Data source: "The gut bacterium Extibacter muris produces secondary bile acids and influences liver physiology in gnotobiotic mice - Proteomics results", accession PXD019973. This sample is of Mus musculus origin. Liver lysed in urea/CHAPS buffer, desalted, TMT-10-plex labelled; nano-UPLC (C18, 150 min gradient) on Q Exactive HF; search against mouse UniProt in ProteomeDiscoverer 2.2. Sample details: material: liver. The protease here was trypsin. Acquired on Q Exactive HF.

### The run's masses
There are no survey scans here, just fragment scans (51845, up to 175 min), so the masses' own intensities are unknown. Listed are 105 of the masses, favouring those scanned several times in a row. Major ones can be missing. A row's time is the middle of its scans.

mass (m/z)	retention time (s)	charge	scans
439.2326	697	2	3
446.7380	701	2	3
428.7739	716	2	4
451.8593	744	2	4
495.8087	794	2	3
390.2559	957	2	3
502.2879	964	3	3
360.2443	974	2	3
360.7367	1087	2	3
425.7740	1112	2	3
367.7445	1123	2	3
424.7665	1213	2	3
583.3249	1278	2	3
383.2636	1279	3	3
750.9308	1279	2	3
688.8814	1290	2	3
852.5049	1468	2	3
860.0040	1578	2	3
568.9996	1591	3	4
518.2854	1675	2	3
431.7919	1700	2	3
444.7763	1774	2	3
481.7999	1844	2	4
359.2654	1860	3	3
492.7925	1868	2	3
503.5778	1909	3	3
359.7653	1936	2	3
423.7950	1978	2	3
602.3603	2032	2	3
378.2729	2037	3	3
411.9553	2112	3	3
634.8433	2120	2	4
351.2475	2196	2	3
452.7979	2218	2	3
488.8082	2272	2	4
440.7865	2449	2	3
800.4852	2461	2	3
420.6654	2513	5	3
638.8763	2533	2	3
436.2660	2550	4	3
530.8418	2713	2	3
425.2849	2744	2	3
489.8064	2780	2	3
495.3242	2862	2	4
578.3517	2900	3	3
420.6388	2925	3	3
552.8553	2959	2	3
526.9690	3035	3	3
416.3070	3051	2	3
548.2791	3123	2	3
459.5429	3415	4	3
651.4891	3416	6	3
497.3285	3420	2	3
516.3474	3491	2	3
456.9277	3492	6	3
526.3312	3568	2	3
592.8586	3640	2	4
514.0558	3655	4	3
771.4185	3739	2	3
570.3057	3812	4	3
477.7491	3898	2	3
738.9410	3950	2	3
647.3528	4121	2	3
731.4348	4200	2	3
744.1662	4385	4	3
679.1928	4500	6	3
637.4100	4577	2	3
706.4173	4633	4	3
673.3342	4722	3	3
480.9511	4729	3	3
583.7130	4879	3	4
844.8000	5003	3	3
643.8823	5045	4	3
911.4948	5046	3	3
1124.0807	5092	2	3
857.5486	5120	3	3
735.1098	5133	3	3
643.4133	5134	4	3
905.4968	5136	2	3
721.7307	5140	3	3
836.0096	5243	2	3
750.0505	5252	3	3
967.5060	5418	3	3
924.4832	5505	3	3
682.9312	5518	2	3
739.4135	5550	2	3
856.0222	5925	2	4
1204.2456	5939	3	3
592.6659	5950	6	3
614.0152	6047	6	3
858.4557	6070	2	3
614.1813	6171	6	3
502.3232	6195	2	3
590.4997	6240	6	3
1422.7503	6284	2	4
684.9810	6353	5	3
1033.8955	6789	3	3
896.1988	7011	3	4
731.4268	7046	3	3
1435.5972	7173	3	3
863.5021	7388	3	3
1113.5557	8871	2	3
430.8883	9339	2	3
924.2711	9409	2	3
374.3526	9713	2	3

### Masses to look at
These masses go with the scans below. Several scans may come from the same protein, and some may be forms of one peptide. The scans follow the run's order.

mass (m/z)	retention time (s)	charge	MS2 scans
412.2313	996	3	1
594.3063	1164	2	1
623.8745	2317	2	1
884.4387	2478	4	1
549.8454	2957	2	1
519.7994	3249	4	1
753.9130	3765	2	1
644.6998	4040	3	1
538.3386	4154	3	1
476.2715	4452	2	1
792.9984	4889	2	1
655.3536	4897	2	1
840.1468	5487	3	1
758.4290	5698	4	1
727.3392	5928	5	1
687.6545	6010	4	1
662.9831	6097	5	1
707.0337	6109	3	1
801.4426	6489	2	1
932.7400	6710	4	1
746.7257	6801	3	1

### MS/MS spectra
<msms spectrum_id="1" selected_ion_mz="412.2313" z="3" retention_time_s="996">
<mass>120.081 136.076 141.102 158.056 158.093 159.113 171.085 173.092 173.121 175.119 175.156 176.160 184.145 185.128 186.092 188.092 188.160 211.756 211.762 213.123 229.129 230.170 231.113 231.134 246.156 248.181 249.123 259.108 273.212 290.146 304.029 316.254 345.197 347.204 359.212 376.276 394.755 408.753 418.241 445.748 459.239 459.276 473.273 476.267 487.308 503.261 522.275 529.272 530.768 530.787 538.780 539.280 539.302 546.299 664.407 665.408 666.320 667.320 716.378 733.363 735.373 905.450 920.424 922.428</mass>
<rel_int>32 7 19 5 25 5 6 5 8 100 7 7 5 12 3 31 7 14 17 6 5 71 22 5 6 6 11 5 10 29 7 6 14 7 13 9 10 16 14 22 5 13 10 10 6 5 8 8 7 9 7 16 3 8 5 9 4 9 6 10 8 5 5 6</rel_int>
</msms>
Annotated peaks:
  175.119 y1
  290.146 y2
  445.748 y6++
  345.197 b1
  459.239 b3
  408.753 b4++
  473.273 b5++
  530.787 b6++
  158.093 y1-NH3
  522.275 b6-NH3++
  230.170 intact tag
Best candidate: (+229.16)-DGGK(+229.16)EDR
Estimated confidence: confident, 99%

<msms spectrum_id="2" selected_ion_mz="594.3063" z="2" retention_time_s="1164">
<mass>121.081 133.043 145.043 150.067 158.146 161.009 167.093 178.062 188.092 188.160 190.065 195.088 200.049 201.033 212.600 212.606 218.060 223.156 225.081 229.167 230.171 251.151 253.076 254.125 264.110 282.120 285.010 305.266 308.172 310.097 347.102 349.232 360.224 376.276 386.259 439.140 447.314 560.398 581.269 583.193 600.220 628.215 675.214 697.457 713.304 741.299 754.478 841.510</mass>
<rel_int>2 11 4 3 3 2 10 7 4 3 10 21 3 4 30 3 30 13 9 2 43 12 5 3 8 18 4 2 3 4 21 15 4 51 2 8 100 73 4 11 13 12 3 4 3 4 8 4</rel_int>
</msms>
Annotated peaks:
  376.276 y1
  447.314 y2
  560.398 y3
  697.457 y4
  349.232 y4++
  754.478 y5
  841.510 y6
  218.060 b2
  347.102 b3
  628.215 b6
  741.299 b7
  200.049 b2-H2O
  133.043 a1
  190.065 a2
  600.220 a6
  713.304 a7
  167.093 int(GH-CO)
  195.088 int(GH)
  223.156 int(HL-CO)
  251.151 int(HL)
  264.110 int(SGH-H2O)
  282.120 int(SGH)
  308.172 int(GHL)
  230.171 intact tag
Best candidate: C(+57.02)GESGHLAK(+229.16)
Estimated confidence: confident, 99%

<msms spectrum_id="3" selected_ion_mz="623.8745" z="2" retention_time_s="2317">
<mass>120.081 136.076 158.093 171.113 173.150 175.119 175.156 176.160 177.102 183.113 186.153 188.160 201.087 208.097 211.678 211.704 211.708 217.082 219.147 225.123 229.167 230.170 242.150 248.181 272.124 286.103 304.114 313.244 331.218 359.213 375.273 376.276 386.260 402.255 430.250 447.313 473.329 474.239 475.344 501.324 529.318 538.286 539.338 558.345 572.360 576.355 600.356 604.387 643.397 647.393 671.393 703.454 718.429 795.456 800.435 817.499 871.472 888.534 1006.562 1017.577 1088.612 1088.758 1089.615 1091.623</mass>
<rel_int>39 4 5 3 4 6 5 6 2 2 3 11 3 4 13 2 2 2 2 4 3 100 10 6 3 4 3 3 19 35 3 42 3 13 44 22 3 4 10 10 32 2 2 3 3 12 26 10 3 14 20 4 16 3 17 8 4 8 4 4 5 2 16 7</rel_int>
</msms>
Annotated peaks:
  376.276 y1
  447.313 y2
  576.355 y3
  647.393 y4
  718.429 y5
  817.499 y6
  888.534 y7
  359.213 b1
  430.250 b2
  529.318 b3
  600.356 b4
  671.393 b5
  800.435 b6
  871.472 b7
  558.345 y3-H2O
  331.218 a1
  402.255 a2
  501.324 a3
  572.360 a4
  643.397 a5
  171.113 int(AV)
  201.087 int(AE)
  242.150 int(AVA)
  272.124 int(AAE)
  230.170 intact tag
Best candidate: (+229.16)-EAVAAEAK(+229.16)
Estimated confidence: confident, 99%

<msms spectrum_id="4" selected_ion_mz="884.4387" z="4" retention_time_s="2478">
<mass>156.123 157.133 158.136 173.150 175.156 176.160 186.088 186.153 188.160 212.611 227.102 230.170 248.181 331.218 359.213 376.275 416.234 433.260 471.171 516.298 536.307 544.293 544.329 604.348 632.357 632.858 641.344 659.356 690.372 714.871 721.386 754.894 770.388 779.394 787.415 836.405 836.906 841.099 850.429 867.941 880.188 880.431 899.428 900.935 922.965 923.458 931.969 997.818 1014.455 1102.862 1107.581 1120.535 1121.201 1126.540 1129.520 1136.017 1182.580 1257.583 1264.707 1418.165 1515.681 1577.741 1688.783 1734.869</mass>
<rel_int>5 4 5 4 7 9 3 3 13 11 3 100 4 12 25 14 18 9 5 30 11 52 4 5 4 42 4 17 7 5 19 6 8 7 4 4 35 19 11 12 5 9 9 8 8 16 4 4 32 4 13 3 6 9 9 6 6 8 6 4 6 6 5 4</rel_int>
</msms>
Annotated peaks:
  376.275 y1
  536.307 y2
  721.386 y4
  850.429 y5
  604.348 y6++
  1264.707 y7
  632.858 y7++
  690.372 y8++
  754.894 y9++
  1734.869 y11
  867.941 y11++
  931.969 y12++
  841.099 y16+++
  997.818 y20+++
  359.213 b1
  416.234 b2
  544.293 b3
  641.344 b4
  770.388 b5
  899.428 b6
  1014.455 b7
  714.871 b9++
  779.394 b10++
  836.906 b11++
  900.935 b12++
  1136.017 b16++
  922.965 y12-H2O++
  923.458 y12-NH3++
  331.218 a1
  516.298 a3
  880.188 precursor-NH3++++
  186.088 int(GQ)
  227.102 int(PE)
  471.171 int(PEED)
  544.329 int(GK(+229.16)E)
  659.356 int(EDGK(+229.16))
  230.170 intact tag
  880.431 precursor-NH3++++ iso1
Best candidate: (+229.16)-EGQPEEDGK(+229.16)EDQPEEDGK(+229.16)EGQC(+57.02)K(+229.16)
Estimated confidence: confident, 99%

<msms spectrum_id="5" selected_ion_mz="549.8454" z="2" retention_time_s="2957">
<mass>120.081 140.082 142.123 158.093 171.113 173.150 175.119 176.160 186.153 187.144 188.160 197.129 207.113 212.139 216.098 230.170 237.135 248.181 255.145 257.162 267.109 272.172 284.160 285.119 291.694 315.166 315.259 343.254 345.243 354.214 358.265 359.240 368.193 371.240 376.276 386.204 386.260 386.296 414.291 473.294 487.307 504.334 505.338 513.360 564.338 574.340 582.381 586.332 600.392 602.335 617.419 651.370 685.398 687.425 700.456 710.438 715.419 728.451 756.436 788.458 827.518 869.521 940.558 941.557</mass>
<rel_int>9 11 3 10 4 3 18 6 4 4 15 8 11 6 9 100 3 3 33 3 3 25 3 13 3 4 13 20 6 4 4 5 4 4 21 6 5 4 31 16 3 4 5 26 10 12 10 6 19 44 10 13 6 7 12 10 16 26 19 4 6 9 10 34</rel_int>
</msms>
Annotated peaks:
  175.119 y1
  272.172 y2
  371.240 y3
  586.332 y5
  685.398 y6
  756.436 y7
  343.254 b1
  414.291 b2
  513.360 b3
  600.392 b4
  728.451 b5
  827.518 b6
  158.093 y1-NH3
  255.145 y2-NH3
  354.214 y3-NH3
  582.381 b4-H2O
  710.438 b5-H2O
  315.259 a1
  386.296 a2
  700.456 a5
  315.166 int(VSQ)
  386.204 int(AVSQ)
  230.170 intact tag
Best candidate: (+229.16)-LAVSQVPR
Estimated confidence: confident, 99%

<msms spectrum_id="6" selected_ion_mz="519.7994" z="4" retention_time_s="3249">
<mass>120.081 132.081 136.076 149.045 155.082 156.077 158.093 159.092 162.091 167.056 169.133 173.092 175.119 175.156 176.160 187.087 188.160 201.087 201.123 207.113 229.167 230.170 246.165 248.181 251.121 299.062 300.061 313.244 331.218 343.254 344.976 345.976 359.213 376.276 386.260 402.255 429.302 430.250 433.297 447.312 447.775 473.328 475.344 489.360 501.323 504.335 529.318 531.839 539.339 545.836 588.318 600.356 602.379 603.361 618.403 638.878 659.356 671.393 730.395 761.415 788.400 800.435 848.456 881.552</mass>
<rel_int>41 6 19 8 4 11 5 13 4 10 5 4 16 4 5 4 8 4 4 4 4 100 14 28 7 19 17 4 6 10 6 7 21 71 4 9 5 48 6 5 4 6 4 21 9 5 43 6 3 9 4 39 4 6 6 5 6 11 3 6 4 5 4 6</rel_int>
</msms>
Relative to scan 3, the neutral mass is about 829.43 Da heavier. Shared peaks include that scan's b1, b2, b3, b4, b5, b6 and y1.
Annotated peaks:
  376.276 y1
  489.360 y2
  618.403 y3
  848.456 y5
  603.361 y6++
  638.878 y7++
  359.213 b1
  430.250 b2
  529.318 b3
  600.356 b4
  671.393 b5
  800.435 b6
  331.218 a1
  402.255 a2
  501.323 a3
  588.318 int(K(+229.16)DD)
  659.356 int(AK(+229.16)DD)
  230.170 intact tag
Best candidate: (+229.16)-EAVAAEAK(+229.16)DDELK(+229.16)
Estimated confidence: confident, 99%

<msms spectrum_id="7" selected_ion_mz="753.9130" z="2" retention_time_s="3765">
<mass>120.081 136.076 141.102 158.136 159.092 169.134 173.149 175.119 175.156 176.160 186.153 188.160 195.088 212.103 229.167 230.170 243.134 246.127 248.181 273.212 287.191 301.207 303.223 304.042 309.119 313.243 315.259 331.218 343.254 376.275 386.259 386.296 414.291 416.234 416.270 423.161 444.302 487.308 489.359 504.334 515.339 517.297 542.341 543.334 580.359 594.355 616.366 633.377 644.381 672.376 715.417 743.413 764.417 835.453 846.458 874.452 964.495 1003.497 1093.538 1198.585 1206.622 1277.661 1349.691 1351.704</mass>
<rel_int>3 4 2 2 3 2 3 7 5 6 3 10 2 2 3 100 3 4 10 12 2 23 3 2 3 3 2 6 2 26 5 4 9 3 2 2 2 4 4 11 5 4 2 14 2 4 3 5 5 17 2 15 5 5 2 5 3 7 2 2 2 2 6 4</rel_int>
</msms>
Annotated peaks:
  376.275 y1
  504.334 y2
  633.377 y3
  764.417 y4
  835.453 y5
  964.495 y6
  1093.538 y7
  1206.622 y8
  301.207 b1
  414.291 b2
  543.334 b3
  672.376 b4
  743.413 b5
  874.452 b6
  1003.497 b7
  487.308 y2-NH3
  273.212 a1
  386.296 a2
  515.339 a3
  644.381 a4
  715.417 a5
  846.458 a6
  243.134 int(LE)
  230.170 intact tag
Best candidate: (+229.16)-ALEEAMEQK(+229.16)
Estimated confidence: confident, 99%

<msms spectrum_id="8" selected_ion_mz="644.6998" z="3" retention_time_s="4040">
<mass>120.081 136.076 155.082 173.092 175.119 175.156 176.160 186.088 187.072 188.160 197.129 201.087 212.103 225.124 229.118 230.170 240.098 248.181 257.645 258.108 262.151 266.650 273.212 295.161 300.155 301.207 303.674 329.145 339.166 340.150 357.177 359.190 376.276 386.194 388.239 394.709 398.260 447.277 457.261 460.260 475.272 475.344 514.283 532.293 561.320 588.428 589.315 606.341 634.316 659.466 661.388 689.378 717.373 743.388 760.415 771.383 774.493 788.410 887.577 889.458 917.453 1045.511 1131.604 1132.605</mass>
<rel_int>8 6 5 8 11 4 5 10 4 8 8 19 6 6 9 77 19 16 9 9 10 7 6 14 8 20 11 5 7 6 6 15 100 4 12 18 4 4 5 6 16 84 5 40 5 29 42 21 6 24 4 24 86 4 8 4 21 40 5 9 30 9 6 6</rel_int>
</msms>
Annotated peaks:
  376.276 y1
  475.344 y2
  588.428 y3
  659.466 y4
  774.493 y5
  887.577 y6
  301.207 b1
  388.239 b2
  475.272 b3
  532.293 b4
  589.315 b5
  717.373 b6
  788.410 b7
  917.453 b8
  1045.511 b9
  457.261 b3-H2O
  514.283 b4-H2O
  771.383 b7-NH3
  273.212 a1
  447.277 a3
  561.320 a5
  689.378 a6
  760.415 a7
  889.458 a8
  173.092 int(AE-CO)
  186.088 int(GQ)
  187.072 int(DA)
  201.087 int(AE)
  229.118 int(LD)
  240.098 int(EQ-H2O)
  258.108 int(EQ)
  300.155 int(LDA)
  329.145 int(QAE)
  357.177 int(QLD)
  230.170 intact tag
Best candidate: (+229.16)-ASSGGQAEQLDALVK(+229.16)
Estimated confidence: confident, 99%

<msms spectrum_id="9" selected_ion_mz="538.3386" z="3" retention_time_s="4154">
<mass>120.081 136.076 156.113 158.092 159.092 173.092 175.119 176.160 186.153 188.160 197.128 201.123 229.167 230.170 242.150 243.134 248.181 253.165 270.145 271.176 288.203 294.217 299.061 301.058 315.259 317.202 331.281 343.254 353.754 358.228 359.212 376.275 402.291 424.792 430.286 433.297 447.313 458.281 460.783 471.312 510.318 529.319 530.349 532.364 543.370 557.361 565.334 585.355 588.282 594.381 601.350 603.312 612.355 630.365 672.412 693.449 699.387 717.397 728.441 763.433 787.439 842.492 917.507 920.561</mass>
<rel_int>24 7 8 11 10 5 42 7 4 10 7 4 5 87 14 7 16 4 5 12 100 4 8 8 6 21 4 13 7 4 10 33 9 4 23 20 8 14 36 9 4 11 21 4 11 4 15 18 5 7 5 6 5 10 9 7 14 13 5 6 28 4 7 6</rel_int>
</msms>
Annotated peaks:
  376.275 y1
  447.313 y2
  594.381 y3
  693.449 y4
  294.217 b1++
  920.561 b4
  460.783 b4++
  510.318 b5++
  430.286 y2-NH3
  120.081 F immonium
  230.170 intact tag
Best candidate: (+229.16)-K(+229.16)FADVFAK(+229.16)
Estimated confidence: confident, 98%

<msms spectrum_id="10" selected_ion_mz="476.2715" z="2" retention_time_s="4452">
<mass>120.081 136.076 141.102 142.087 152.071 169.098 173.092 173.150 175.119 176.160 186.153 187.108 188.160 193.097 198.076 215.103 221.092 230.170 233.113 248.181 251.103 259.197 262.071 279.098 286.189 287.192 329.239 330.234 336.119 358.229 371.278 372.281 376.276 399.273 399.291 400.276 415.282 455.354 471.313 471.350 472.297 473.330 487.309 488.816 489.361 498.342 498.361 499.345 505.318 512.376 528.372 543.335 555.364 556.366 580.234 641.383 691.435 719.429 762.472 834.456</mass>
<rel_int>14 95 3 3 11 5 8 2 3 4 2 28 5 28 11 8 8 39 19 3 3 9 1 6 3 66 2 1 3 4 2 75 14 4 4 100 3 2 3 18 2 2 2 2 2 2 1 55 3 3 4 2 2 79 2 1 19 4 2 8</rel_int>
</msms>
Annotated peaks:
  233.113 y2
  287.192 b1
  400.276 b2
  499.345 b3
  556.366 b4
  719.429 b5
  834.456 b6
  215.103 y2-H2O
  259.197 a1
  372.281 a2
  471.350 a3
  528.372 a4
  691.435 a5
  193.097 int(GY-CO)
  221.092 int(GY)
  251.103 int(YD-CO)
  279.098 int(YD)
  336.119 int(GYD)
  136.076 Y immonium
  230.170 intact tag
Best candidate: (+229.16)-GIVGYDV
Estimated confidence: confident, 99%

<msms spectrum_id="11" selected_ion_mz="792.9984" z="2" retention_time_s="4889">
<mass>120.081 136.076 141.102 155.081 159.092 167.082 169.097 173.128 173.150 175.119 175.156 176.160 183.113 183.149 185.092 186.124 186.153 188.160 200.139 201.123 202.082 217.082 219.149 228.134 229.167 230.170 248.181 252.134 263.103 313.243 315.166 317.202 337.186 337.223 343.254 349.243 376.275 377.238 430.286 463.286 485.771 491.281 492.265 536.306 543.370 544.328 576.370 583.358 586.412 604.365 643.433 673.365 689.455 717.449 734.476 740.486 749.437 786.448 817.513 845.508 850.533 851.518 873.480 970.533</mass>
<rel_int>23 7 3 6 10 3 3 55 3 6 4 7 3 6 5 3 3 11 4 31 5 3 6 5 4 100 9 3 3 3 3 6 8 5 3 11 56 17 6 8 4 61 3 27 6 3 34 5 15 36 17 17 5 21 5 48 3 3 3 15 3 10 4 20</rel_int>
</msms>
Annotated peaks:
  376.275 y1
  586.412 y3
  643.433 y4
  740.486 y5
  377.238 b1
  491.281 b2
  604.365 b3
  717.449 b4
  845.508 b5
  851.518 y6-NH3
  349.243 a1
  463.286 a2
  576.370 a3
  689.455 a4
  817.513 a5
  155.081 int(PG)
  200.139 int(NI-CO)
  228.134 int(NI)
  252.134 int(PGP)
  120.081 F immonium
  230.170 intact tag
Best candidate: (+229.16)-FNIIQPGPIK(+229.16)
Estimated confidence: confident, 99%

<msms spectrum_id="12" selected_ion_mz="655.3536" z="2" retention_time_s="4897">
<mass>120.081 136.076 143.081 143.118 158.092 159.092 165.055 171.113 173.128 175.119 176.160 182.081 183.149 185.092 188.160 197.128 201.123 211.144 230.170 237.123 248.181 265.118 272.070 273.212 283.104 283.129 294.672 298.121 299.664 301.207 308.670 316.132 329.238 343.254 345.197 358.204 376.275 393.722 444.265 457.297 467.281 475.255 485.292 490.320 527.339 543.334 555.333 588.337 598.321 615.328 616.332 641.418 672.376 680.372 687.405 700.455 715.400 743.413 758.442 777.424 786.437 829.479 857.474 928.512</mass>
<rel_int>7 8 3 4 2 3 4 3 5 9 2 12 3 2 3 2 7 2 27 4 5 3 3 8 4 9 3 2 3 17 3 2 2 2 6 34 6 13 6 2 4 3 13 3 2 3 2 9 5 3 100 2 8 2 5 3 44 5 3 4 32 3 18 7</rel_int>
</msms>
Annotated peaks:
  182.081 y1
  283.129 y2
  301.207 b1
  485.292 b3
  616.332 b4
  715.400 b5
  786.437 b6
  857.474 b7
  928.512 b8
  265.118 y2-H2O
  467.281 b3-H2O
  598.321 b4-H2O
  273.212 a1
  457.297 a3
  588.337 a4
  687.405 a5
  758.442 a6
  829.479 a7
  143.081 int(AA)
  143.118 int(VA-CO)
  171.113 int(VA)
  173.128 int(VT-CO)
  185.092 int(PS)
  201.123 int(VT)
  298.121 int(PSM-H2O)
  316.132 int(PSM)
  136.076 Y immonium
  230.170 intact tag
Best candidate: (+229.16)-APSMVAAAVTY
Estimated confidence: confident, 99%

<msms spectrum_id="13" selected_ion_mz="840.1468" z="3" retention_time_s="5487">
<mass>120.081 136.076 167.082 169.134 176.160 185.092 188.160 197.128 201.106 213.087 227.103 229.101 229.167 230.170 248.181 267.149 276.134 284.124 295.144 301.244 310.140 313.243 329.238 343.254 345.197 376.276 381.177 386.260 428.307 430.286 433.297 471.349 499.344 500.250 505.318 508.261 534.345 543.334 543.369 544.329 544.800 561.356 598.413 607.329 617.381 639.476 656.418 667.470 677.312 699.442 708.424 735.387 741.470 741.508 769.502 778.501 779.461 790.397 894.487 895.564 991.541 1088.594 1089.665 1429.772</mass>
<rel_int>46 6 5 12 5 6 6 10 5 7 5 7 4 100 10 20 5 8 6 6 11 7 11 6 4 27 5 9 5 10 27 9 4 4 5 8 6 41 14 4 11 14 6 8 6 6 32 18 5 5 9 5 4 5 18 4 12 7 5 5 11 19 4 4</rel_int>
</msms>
Annotated peaks:
  376.276 y1
  433.297 y2
  561.356 y3
  708.424 y4
  779.461 y5
  894.487 y6
  991.541 y7
  1088.594 y8
  544.800 y8++
  1429.772 y11
  295.144 b2
  1089.665 b7
  544.329 y3-NH3
  267.149 a2
  284.124 int(PDA)
  310.140 int(PPD)
  381.177 int(PPDA)
  667.470 int(PVLK(+229.16))
  699.442 int(LK(+229.16)PM)
  895.564 int(PVLK(+229.16)PM)
  120.081 F immonium
  230.170 intact tag
Best candidate: FFQPVLK(+229.16)PMLPPDAFQGK(+229.16)
Estimated confidence: confident, 99%

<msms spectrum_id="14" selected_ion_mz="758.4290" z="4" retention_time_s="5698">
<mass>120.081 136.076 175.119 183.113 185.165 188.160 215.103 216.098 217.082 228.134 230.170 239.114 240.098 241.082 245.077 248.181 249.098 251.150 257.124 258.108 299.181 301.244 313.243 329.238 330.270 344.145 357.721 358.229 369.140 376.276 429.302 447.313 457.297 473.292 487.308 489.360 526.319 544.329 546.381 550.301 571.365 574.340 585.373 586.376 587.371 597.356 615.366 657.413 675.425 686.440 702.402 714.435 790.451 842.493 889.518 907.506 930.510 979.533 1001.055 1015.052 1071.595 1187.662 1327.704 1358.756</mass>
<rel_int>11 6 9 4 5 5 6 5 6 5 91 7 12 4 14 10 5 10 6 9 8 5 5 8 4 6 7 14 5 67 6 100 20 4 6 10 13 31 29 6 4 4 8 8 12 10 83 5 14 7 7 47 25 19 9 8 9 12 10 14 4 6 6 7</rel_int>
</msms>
Annotated peaks:
  376.276 y1
  447.313 y2
  546.381 y3
  675.425 y4
  790.451 y5
  889.518 y6
  358.229 b2
  457.297 b3
  544.329 b4
  615.366 b5
  714.435 b6
  842.493 b7
  1327.704 b11
  907.506 b13++
  979.533 b15++
  1015.052 b16++
  1071.595 b17++
  657.413 y4-H2O
  526.319 b4-H2O
  597.356 b5-H2O
  429.302 a3
  587.371 a5
  686.440 a6
  215.103 int(VD)
  216.098 int(SGA)
  217.082 int(ES)
  228.134 int(VQ)
  240.098 int(QE-H2O)
  245.077 int(DE)
  257.124 int(QQ)
  258.108 int(QE)
  344.145 int(VDE)
  473.292 int(DK(+229.16))
  487.308 int(K(+229.16)E)
  574.340 int(K(+229.16)ES)
  586.376 int(LDK(+229.16))
  230.170 intact tag
Best candidate: (+229.16)-GAVSAVQQELDK(+229.16)ESGALVDEVAK(+229.16)
Estimated confidence: confident, 99%

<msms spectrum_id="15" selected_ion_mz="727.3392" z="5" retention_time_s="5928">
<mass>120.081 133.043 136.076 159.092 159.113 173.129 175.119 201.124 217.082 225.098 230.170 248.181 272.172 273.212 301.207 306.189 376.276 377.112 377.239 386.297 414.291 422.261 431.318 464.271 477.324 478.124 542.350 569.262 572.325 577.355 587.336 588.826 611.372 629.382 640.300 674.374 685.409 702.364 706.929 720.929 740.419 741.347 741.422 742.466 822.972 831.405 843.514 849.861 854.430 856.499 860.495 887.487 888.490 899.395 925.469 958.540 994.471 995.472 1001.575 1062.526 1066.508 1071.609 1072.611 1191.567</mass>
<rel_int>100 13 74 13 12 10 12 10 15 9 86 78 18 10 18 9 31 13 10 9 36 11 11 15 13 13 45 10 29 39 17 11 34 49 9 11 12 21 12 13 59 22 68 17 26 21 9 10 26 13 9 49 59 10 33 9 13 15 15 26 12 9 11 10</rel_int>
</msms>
Annotated peaks:
  175.119 y1
  272.172 y2
  569.262 y4
  640.300 y5
  741.347 y6
  854.430 y7
  925.469 y8
  1062.526 y9
  1191.567 y10
  849.861 y14++
  899.395 y15++
  301.207 b1
  414.291 b2
  542.350 b3
  629.382 b4
  742.466 b5
  843.514 b6
  958.540 b7
  611.372 b4-H2O
  273.212 a1
  386.297 a2
  377.112 int(DTC(+57.02))
  478.124 int(C(+57.02)SDD)
  133.043 C(cam) immonium
  230.170 intact tag
Best candidate: (+229.16)-AIQSLTDTC(+57.02)SDDLSVVTDC(+57.02)MEHALTAC(+57.02)HPR
Estimated confidence: confident, 99%

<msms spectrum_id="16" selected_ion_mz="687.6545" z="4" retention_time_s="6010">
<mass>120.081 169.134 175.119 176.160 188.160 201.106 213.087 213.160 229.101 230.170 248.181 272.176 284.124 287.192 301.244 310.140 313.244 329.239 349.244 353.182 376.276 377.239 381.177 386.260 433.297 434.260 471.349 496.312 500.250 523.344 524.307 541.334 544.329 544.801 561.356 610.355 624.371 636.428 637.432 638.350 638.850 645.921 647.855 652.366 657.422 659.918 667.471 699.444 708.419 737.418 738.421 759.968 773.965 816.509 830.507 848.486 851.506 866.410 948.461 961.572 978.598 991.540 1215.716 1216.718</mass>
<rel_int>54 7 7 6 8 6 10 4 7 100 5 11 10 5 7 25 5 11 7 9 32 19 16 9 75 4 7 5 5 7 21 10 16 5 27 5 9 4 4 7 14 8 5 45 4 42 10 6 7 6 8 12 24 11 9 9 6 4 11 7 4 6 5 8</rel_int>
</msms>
Against scan 13, this peptide measures about 229.17 Da heavier. Shared peaks include scan 13's y1, y2, y3, y4, y7 and y8++. Moved by the same mass: scan 13's b2 to 524.307.
Annotated peaks:
  376.276 y1
  433.297 y2
  561.356 y3
  708.419 y4
  991.540 y7
  544.801 y8++
  377.239 b1
  524.307 b2
  652.366 b3
  848.486 b5
  961.572 b6
  659.918 b7++
  773.965 b9++
  830.507 b10++
  544.329 y3-NH3
  699.444 b8-H2O++
  349.244 a1
  496.312 a2
  624.371 a3
  201.106 int(PM-CO)
  213.087 int(PD)
  213.160 int(VL)
  229.101 int(PM)
  284.124 int(PDA)
  310.140 int(PPD)
  381.177 int(PPDA)
  471.349 int(LK(+229.16))
  667.471 int(PVLK(+229.16))
  120.081 F immonium
  230.170 intact tag
Best candidate: (+229.16)-FFQPVLK(+229.16)PMLPPDAFQGK(+229.16)
Estimated confidence: confident, 99%

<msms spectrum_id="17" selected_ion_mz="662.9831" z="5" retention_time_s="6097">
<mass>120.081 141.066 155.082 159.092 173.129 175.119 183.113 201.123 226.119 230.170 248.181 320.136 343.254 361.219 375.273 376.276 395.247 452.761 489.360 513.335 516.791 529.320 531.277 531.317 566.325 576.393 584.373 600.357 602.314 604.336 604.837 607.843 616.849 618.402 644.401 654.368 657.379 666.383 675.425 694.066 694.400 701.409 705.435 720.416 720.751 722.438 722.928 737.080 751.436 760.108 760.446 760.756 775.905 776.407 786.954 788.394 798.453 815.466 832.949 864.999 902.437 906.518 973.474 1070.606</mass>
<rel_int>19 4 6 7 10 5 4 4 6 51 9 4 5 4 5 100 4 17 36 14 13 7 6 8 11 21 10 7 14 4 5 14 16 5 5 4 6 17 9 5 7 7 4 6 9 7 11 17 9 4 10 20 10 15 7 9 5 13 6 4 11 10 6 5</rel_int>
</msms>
Annotated peaks:
  376.276 y1
  489.360 y2
  576.393 y3
  705.435 y4
  760.446 y21+++
  395.247 b3++
  452.761 b4++
  516.791 b5++
  566.325 b6++
  616.849 b7++
  666.383 b8++
  722.928 b9++
  751.436 b10++
  786.954 b11++
  815.466 b12++
  864.999 b13++
  694.066 b16+++
  737.080 b17+++
  760.756 b18+++
  798.453 b19+++
  607.843 b7-H2O++
  657.379 b8-H2O++
  906.518 b14-H2O++
  173.129 int(VT-CO)
  183.113 int(VT-H2O)
  201.123 int(VT)
  230.170 intact tag
  694.400 b16+++ iso1
Best candidate: (+229.16)-SK(+229.16)DDQVTVIGAGVTLHEALAAAESLK(+229.16)
Estimated confidence: confident, 99%

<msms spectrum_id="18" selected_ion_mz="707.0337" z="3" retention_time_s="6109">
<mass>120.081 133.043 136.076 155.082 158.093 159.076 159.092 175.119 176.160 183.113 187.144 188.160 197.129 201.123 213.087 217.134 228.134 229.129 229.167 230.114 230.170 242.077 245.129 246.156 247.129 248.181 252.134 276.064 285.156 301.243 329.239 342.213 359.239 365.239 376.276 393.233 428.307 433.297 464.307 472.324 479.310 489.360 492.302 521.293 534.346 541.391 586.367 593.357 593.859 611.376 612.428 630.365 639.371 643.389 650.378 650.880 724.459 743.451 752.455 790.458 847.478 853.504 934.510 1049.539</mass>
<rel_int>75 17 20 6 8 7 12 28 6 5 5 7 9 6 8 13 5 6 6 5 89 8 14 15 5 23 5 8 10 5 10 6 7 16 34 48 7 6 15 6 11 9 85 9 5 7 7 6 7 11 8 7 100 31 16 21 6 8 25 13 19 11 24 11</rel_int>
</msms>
Annotated peaks:
  175.119 y1
  246.156 y2
  359.239 y3
  472.324 y4
  586.367 y5
  643.389 y6
  790.458 y7
  847.478 y8
  934.510 y9
  1049.539 y10
  393.233 b1
  492.302 b2
  639.371 b3
  752.455 b4
  853.504 b5
  158.093 y1-NH3
  229.129 y2-NH3
  342.213 y3-NH3
  365.239 a1
  464.307 a2
  611.376 a3
  724.459 a4
  159.076 int(TG)
  228.134 int(NL)
  276.064 int(C(+57.02)D)
  285.156 int(GNL)
  120.081 F immonium
  133.043 C(cam) immonium
  136.076 Y immonium
  230.170 intact tag
Best candidate: (+229.16)-YVFITGC(+57.02)DSGFGNLLAR
Estimated confidence: confident, 99%

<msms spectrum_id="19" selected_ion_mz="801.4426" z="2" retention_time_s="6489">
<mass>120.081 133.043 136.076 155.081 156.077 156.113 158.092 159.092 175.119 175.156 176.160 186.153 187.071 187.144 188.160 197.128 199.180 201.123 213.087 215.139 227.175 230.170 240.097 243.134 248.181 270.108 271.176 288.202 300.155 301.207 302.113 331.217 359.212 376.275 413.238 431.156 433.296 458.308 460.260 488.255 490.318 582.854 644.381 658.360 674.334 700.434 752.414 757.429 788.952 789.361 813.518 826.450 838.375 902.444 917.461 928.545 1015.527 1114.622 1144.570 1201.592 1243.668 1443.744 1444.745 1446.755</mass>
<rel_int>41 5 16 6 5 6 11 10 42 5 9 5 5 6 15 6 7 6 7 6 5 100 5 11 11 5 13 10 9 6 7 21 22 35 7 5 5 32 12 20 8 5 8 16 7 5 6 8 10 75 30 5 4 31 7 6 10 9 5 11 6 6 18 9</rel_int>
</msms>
Annotated peaks:
  175.119 y1
  288.202 y2
  458.308 y4
  700.434 y6
  813.518 y7
  928.545 y8
  1114.622 y9
  1243.668 y10
  359.212 b1
  488.255 b2
  674.334 b3
  789.361 b4
  902.444 b5
  1015.527 b6
  1144.570 b7
  1201.592 b8
  158.092 y1-NH3
  271.176 y2-NH3
  331.217 a1
  460.260 a2
  187.071 int(EG)
  199.180 int(II-CO)
  215.139 int(IE-CO)
  227.175 int(II)
  243.134 int(IE)
  300.155 int(IEG)
  302.113 int(WD)
  413.238 int(IIEG)
  431.156 int(EWD)
  159.092 W immonium
  230.170 intact tag
Best candidate: (+229.16)-EEWDIIEGLIR
Estimated confidence: confident, 99%

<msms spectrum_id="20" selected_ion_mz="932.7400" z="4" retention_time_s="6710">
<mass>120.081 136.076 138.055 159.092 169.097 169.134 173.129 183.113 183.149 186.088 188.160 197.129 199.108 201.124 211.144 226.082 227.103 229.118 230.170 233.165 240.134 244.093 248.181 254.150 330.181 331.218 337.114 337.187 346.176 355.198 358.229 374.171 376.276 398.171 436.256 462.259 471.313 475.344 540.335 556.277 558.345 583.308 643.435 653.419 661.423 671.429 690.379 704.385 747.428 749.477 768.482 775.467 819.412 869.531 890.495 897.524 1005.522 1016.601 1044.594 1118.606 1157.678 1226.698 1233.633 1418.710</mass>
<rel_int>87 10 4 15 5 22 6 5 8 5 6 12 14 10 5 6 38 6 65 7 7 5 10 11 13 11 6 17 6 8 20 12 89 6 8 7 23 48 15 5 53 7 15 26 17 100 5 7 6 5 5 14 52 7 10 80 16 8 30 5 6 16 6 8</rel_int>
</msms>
Annotated peaks:
  376.276 y1
  475.344 y2
  661.423 y3
  331.218 y3++
  775.467 y4
  890.495 y5
  1005.522 y6
  1118.606 y7
  1233.633 y8
  1418.710 y10
  358.229 b1
  471.313 b2
  558.345 b3
  671.429 b4
  768.482 b5
  897.524 b6
  1044.594 b7
  1157.678 b8
  540.335 b3-H2O
  653.419 b4-H2O
  1226.698 b9-H2O
  643.435 a4
  869.531 a6
  1016.601 a7
  169.134 int(PV-CO)
  173.129 int(LS-CO)
  183.113 int(LS-H2O)
  183.149 int(LP-CO)
  186.088 int(QG)
  197.129 int(PV)
  199.108 int(PE-CO)
  201.124 int(LS)
  211.144 int(LP)
  226.082 int(EN-H2O)
  227.103 int(PE)
  229.118 int(VE)
  244.093 int(EN)
  254.150 int(PVG)
  355.198 int(PVGT)
  374.171 int(PEF)
  583.308 int(PVGTVE)
  120.081 F immonium
  159.092 W immonium
  230.170 intact tag
Best candidate: (+229.16)-QLSLPEFISLPVGTVENQQGQDIDDNWVK(+229.16)
Estimated confidence: fairly confident, 90%

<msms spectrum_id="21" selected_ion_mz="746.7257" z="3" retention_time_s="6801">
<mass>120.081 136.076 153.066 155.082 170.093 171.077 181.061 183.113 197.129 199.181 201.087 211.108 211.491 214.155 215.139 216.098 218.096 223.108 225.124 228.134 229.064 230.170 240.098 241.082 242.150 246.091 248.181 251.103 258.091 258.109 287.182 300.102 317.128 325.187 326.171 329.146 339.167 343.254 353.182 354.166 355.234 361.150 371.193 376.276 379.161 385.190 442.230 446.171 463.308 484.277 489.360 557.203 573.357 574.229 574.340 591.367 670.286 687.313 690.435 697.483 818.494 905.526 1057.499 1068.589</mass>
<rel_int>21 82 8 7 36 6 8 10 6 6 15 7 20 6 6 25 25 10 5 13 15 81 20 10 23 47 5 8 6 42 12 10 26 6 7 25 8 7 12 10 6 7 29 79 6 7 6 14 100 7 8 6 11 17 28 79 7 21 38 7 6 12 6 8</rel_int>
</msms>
Annotated peaks:
  376.276 y1
  463.308 y2
  591.367 y3
  690.435 y4
  818.494 y5
  905.526 y6
  1068.589 y7
  246.091 b2
  317.128 b3
  446.171 b4
  574.229 b5
  687.313 b6
  1057.499 b9
  573.357 y3-H2O
  574.340 y3-NH3
  287.182 y3-H2O++
  229.064 b2-NH3
  300.102 b3-NH3
  557.203 b5-NH3
  670.286 b6-NH3
  218.096 a2
  201.087 int(AE)
  214.155 int(QI-CO)
  216.098 int(SQ)
  223.108 int(YS-CO)
  228.134 int(QV)
  240.098 int(EQ-H2O)
  242.150 int(QI)
  251.103 int(YS)
  258.109 int(EQ)
  329.146 int(AEQ)
  353.182 int(EQI-H2O)
  355.234 int(QII)
  361.150 int(YSQ-H2O)
  371.193 int(EQI)
  379.161 int(YSQ)
  442.230 int(AEQI)
  484.277 int(EQII)
  136.076 Y immonium
  230.170 intact tag
Best candidate: NMAEQIIQEIYSQVQSK(+229.16)
Estimated confidence: confident, 99%

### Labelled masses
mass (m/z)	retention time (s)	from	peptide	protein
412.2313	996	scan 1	(+229.16)-DGGK(+229.16)EDR	Hmgn5
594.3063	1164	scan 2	C(+57.02)GESGHLAK(+229.16)	Cnbp
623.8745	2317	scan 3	(+229.16)-EAVAAEAK(+229.16)	Hmgn5
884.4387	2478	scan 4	(+229.16)-EGQPEEDGK(+229.16)EDQPEEDGK(+229.16)EGQC(+57.02)K(+229.16)	Hmgn5
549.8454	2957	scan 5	(+229.16)-LAVSQVPR	Tkt
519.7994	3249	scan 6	(+229.16)-EAVAAEAK(+229.16)DDELK(+229.16)	Hmgn5
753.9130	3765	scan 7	(+229.16)-ALEEAMEQK(+229.16)	Myh9
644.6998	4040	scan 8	(+229.16)-ASSGGQAEQLDALVK(+229.16)	Glrx5
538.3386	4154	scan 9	(+229.16)-K(+229.16)FADVFAK(+229.16)	Amacr
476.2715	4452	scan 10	(+229.16)-GIVGYDV	Atp5mg
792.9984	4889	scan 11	(+229.16)-FNIIQPGPIK(+229.16)	Decr1
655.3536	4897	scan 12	(+229.16)-APSMVAAAVTY	Atp5mg
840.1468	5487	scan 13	FFQPVLK(+229.16)PMLPPDAFQGK(+229.16)	Decr1
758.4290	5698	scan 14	(+229.16)-GAVSAVQQELDK(+229.16)ESGALVDEVAK(+229.16)	Metap2
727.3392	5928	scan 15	(+229.16)-AIQSLTDTC(+57.02)SDDLSVVTDC(+57.02)MEHALTAC(+57.02)HPR	Rdh7
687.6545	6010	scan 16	(+229.16)-FFQPVLK(+229.16)PMLPPDAFQGK(+229.16)	Decr1
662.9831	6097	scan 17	(+229.16)-SK(+229.16)DDQVTVIGAGVTLHEALAAAESLK(+229.16)	Tkt
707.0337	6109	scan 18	(+229.16)-YVFITGC(+57.02)DSGFGNLLAR	Rdh7 (or a close relative)
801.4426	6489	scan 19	(+229.16)-EEWDIIEGLIR	Decr1
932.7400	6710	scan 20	(+229.16)-QLSLPEFISLPVGTVENQQGQDIDDNWVK(+229.16)	Sdf4
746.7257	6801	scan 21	NMAEQIIQEIYSQVQSK(+229.16)	Tkt

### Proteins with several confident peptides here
- Scans 1, 3, 4 and 6: 4 peptides of High mobility group nucleosome-binding domain-containing protein 5 (Hmgn5, Q9JL35). These scans cover residues 114-126, 309-331 and 356-362 of its 406 residues.
- Scans 5, 17 and 21: 3 peptides of Transketolase (Tkt, P40142). These scans cover residues 265-281, 498-523 and 587-594 of its 623 residues.
- Scans 10 and 12: 2 peptides of ATP synthase F(0) complex subunit g, mitochondrial (Atp5mg, Q9CPQ8). These scans cover residues 12-22 and 97-103 of its 103 residues.
- Scans 11, 13, 16 and 19: 3 peptides of 2,4-dienoyl-CoA reductase [(3E)-enoyl-CoA-producing], mitochondrial (Decr1, Q9CQ62). These scans cover residues 43-60, 235-244 and 320-330 of its 335 residues.
- Scans 15 and 18: 2 peptides of Retinol dehydrogenase 7 (Rdh7, O88451). These scans cover residues 31-47 and 248-277 of its 316 residues. 1 of the peptides could also come from a close relative.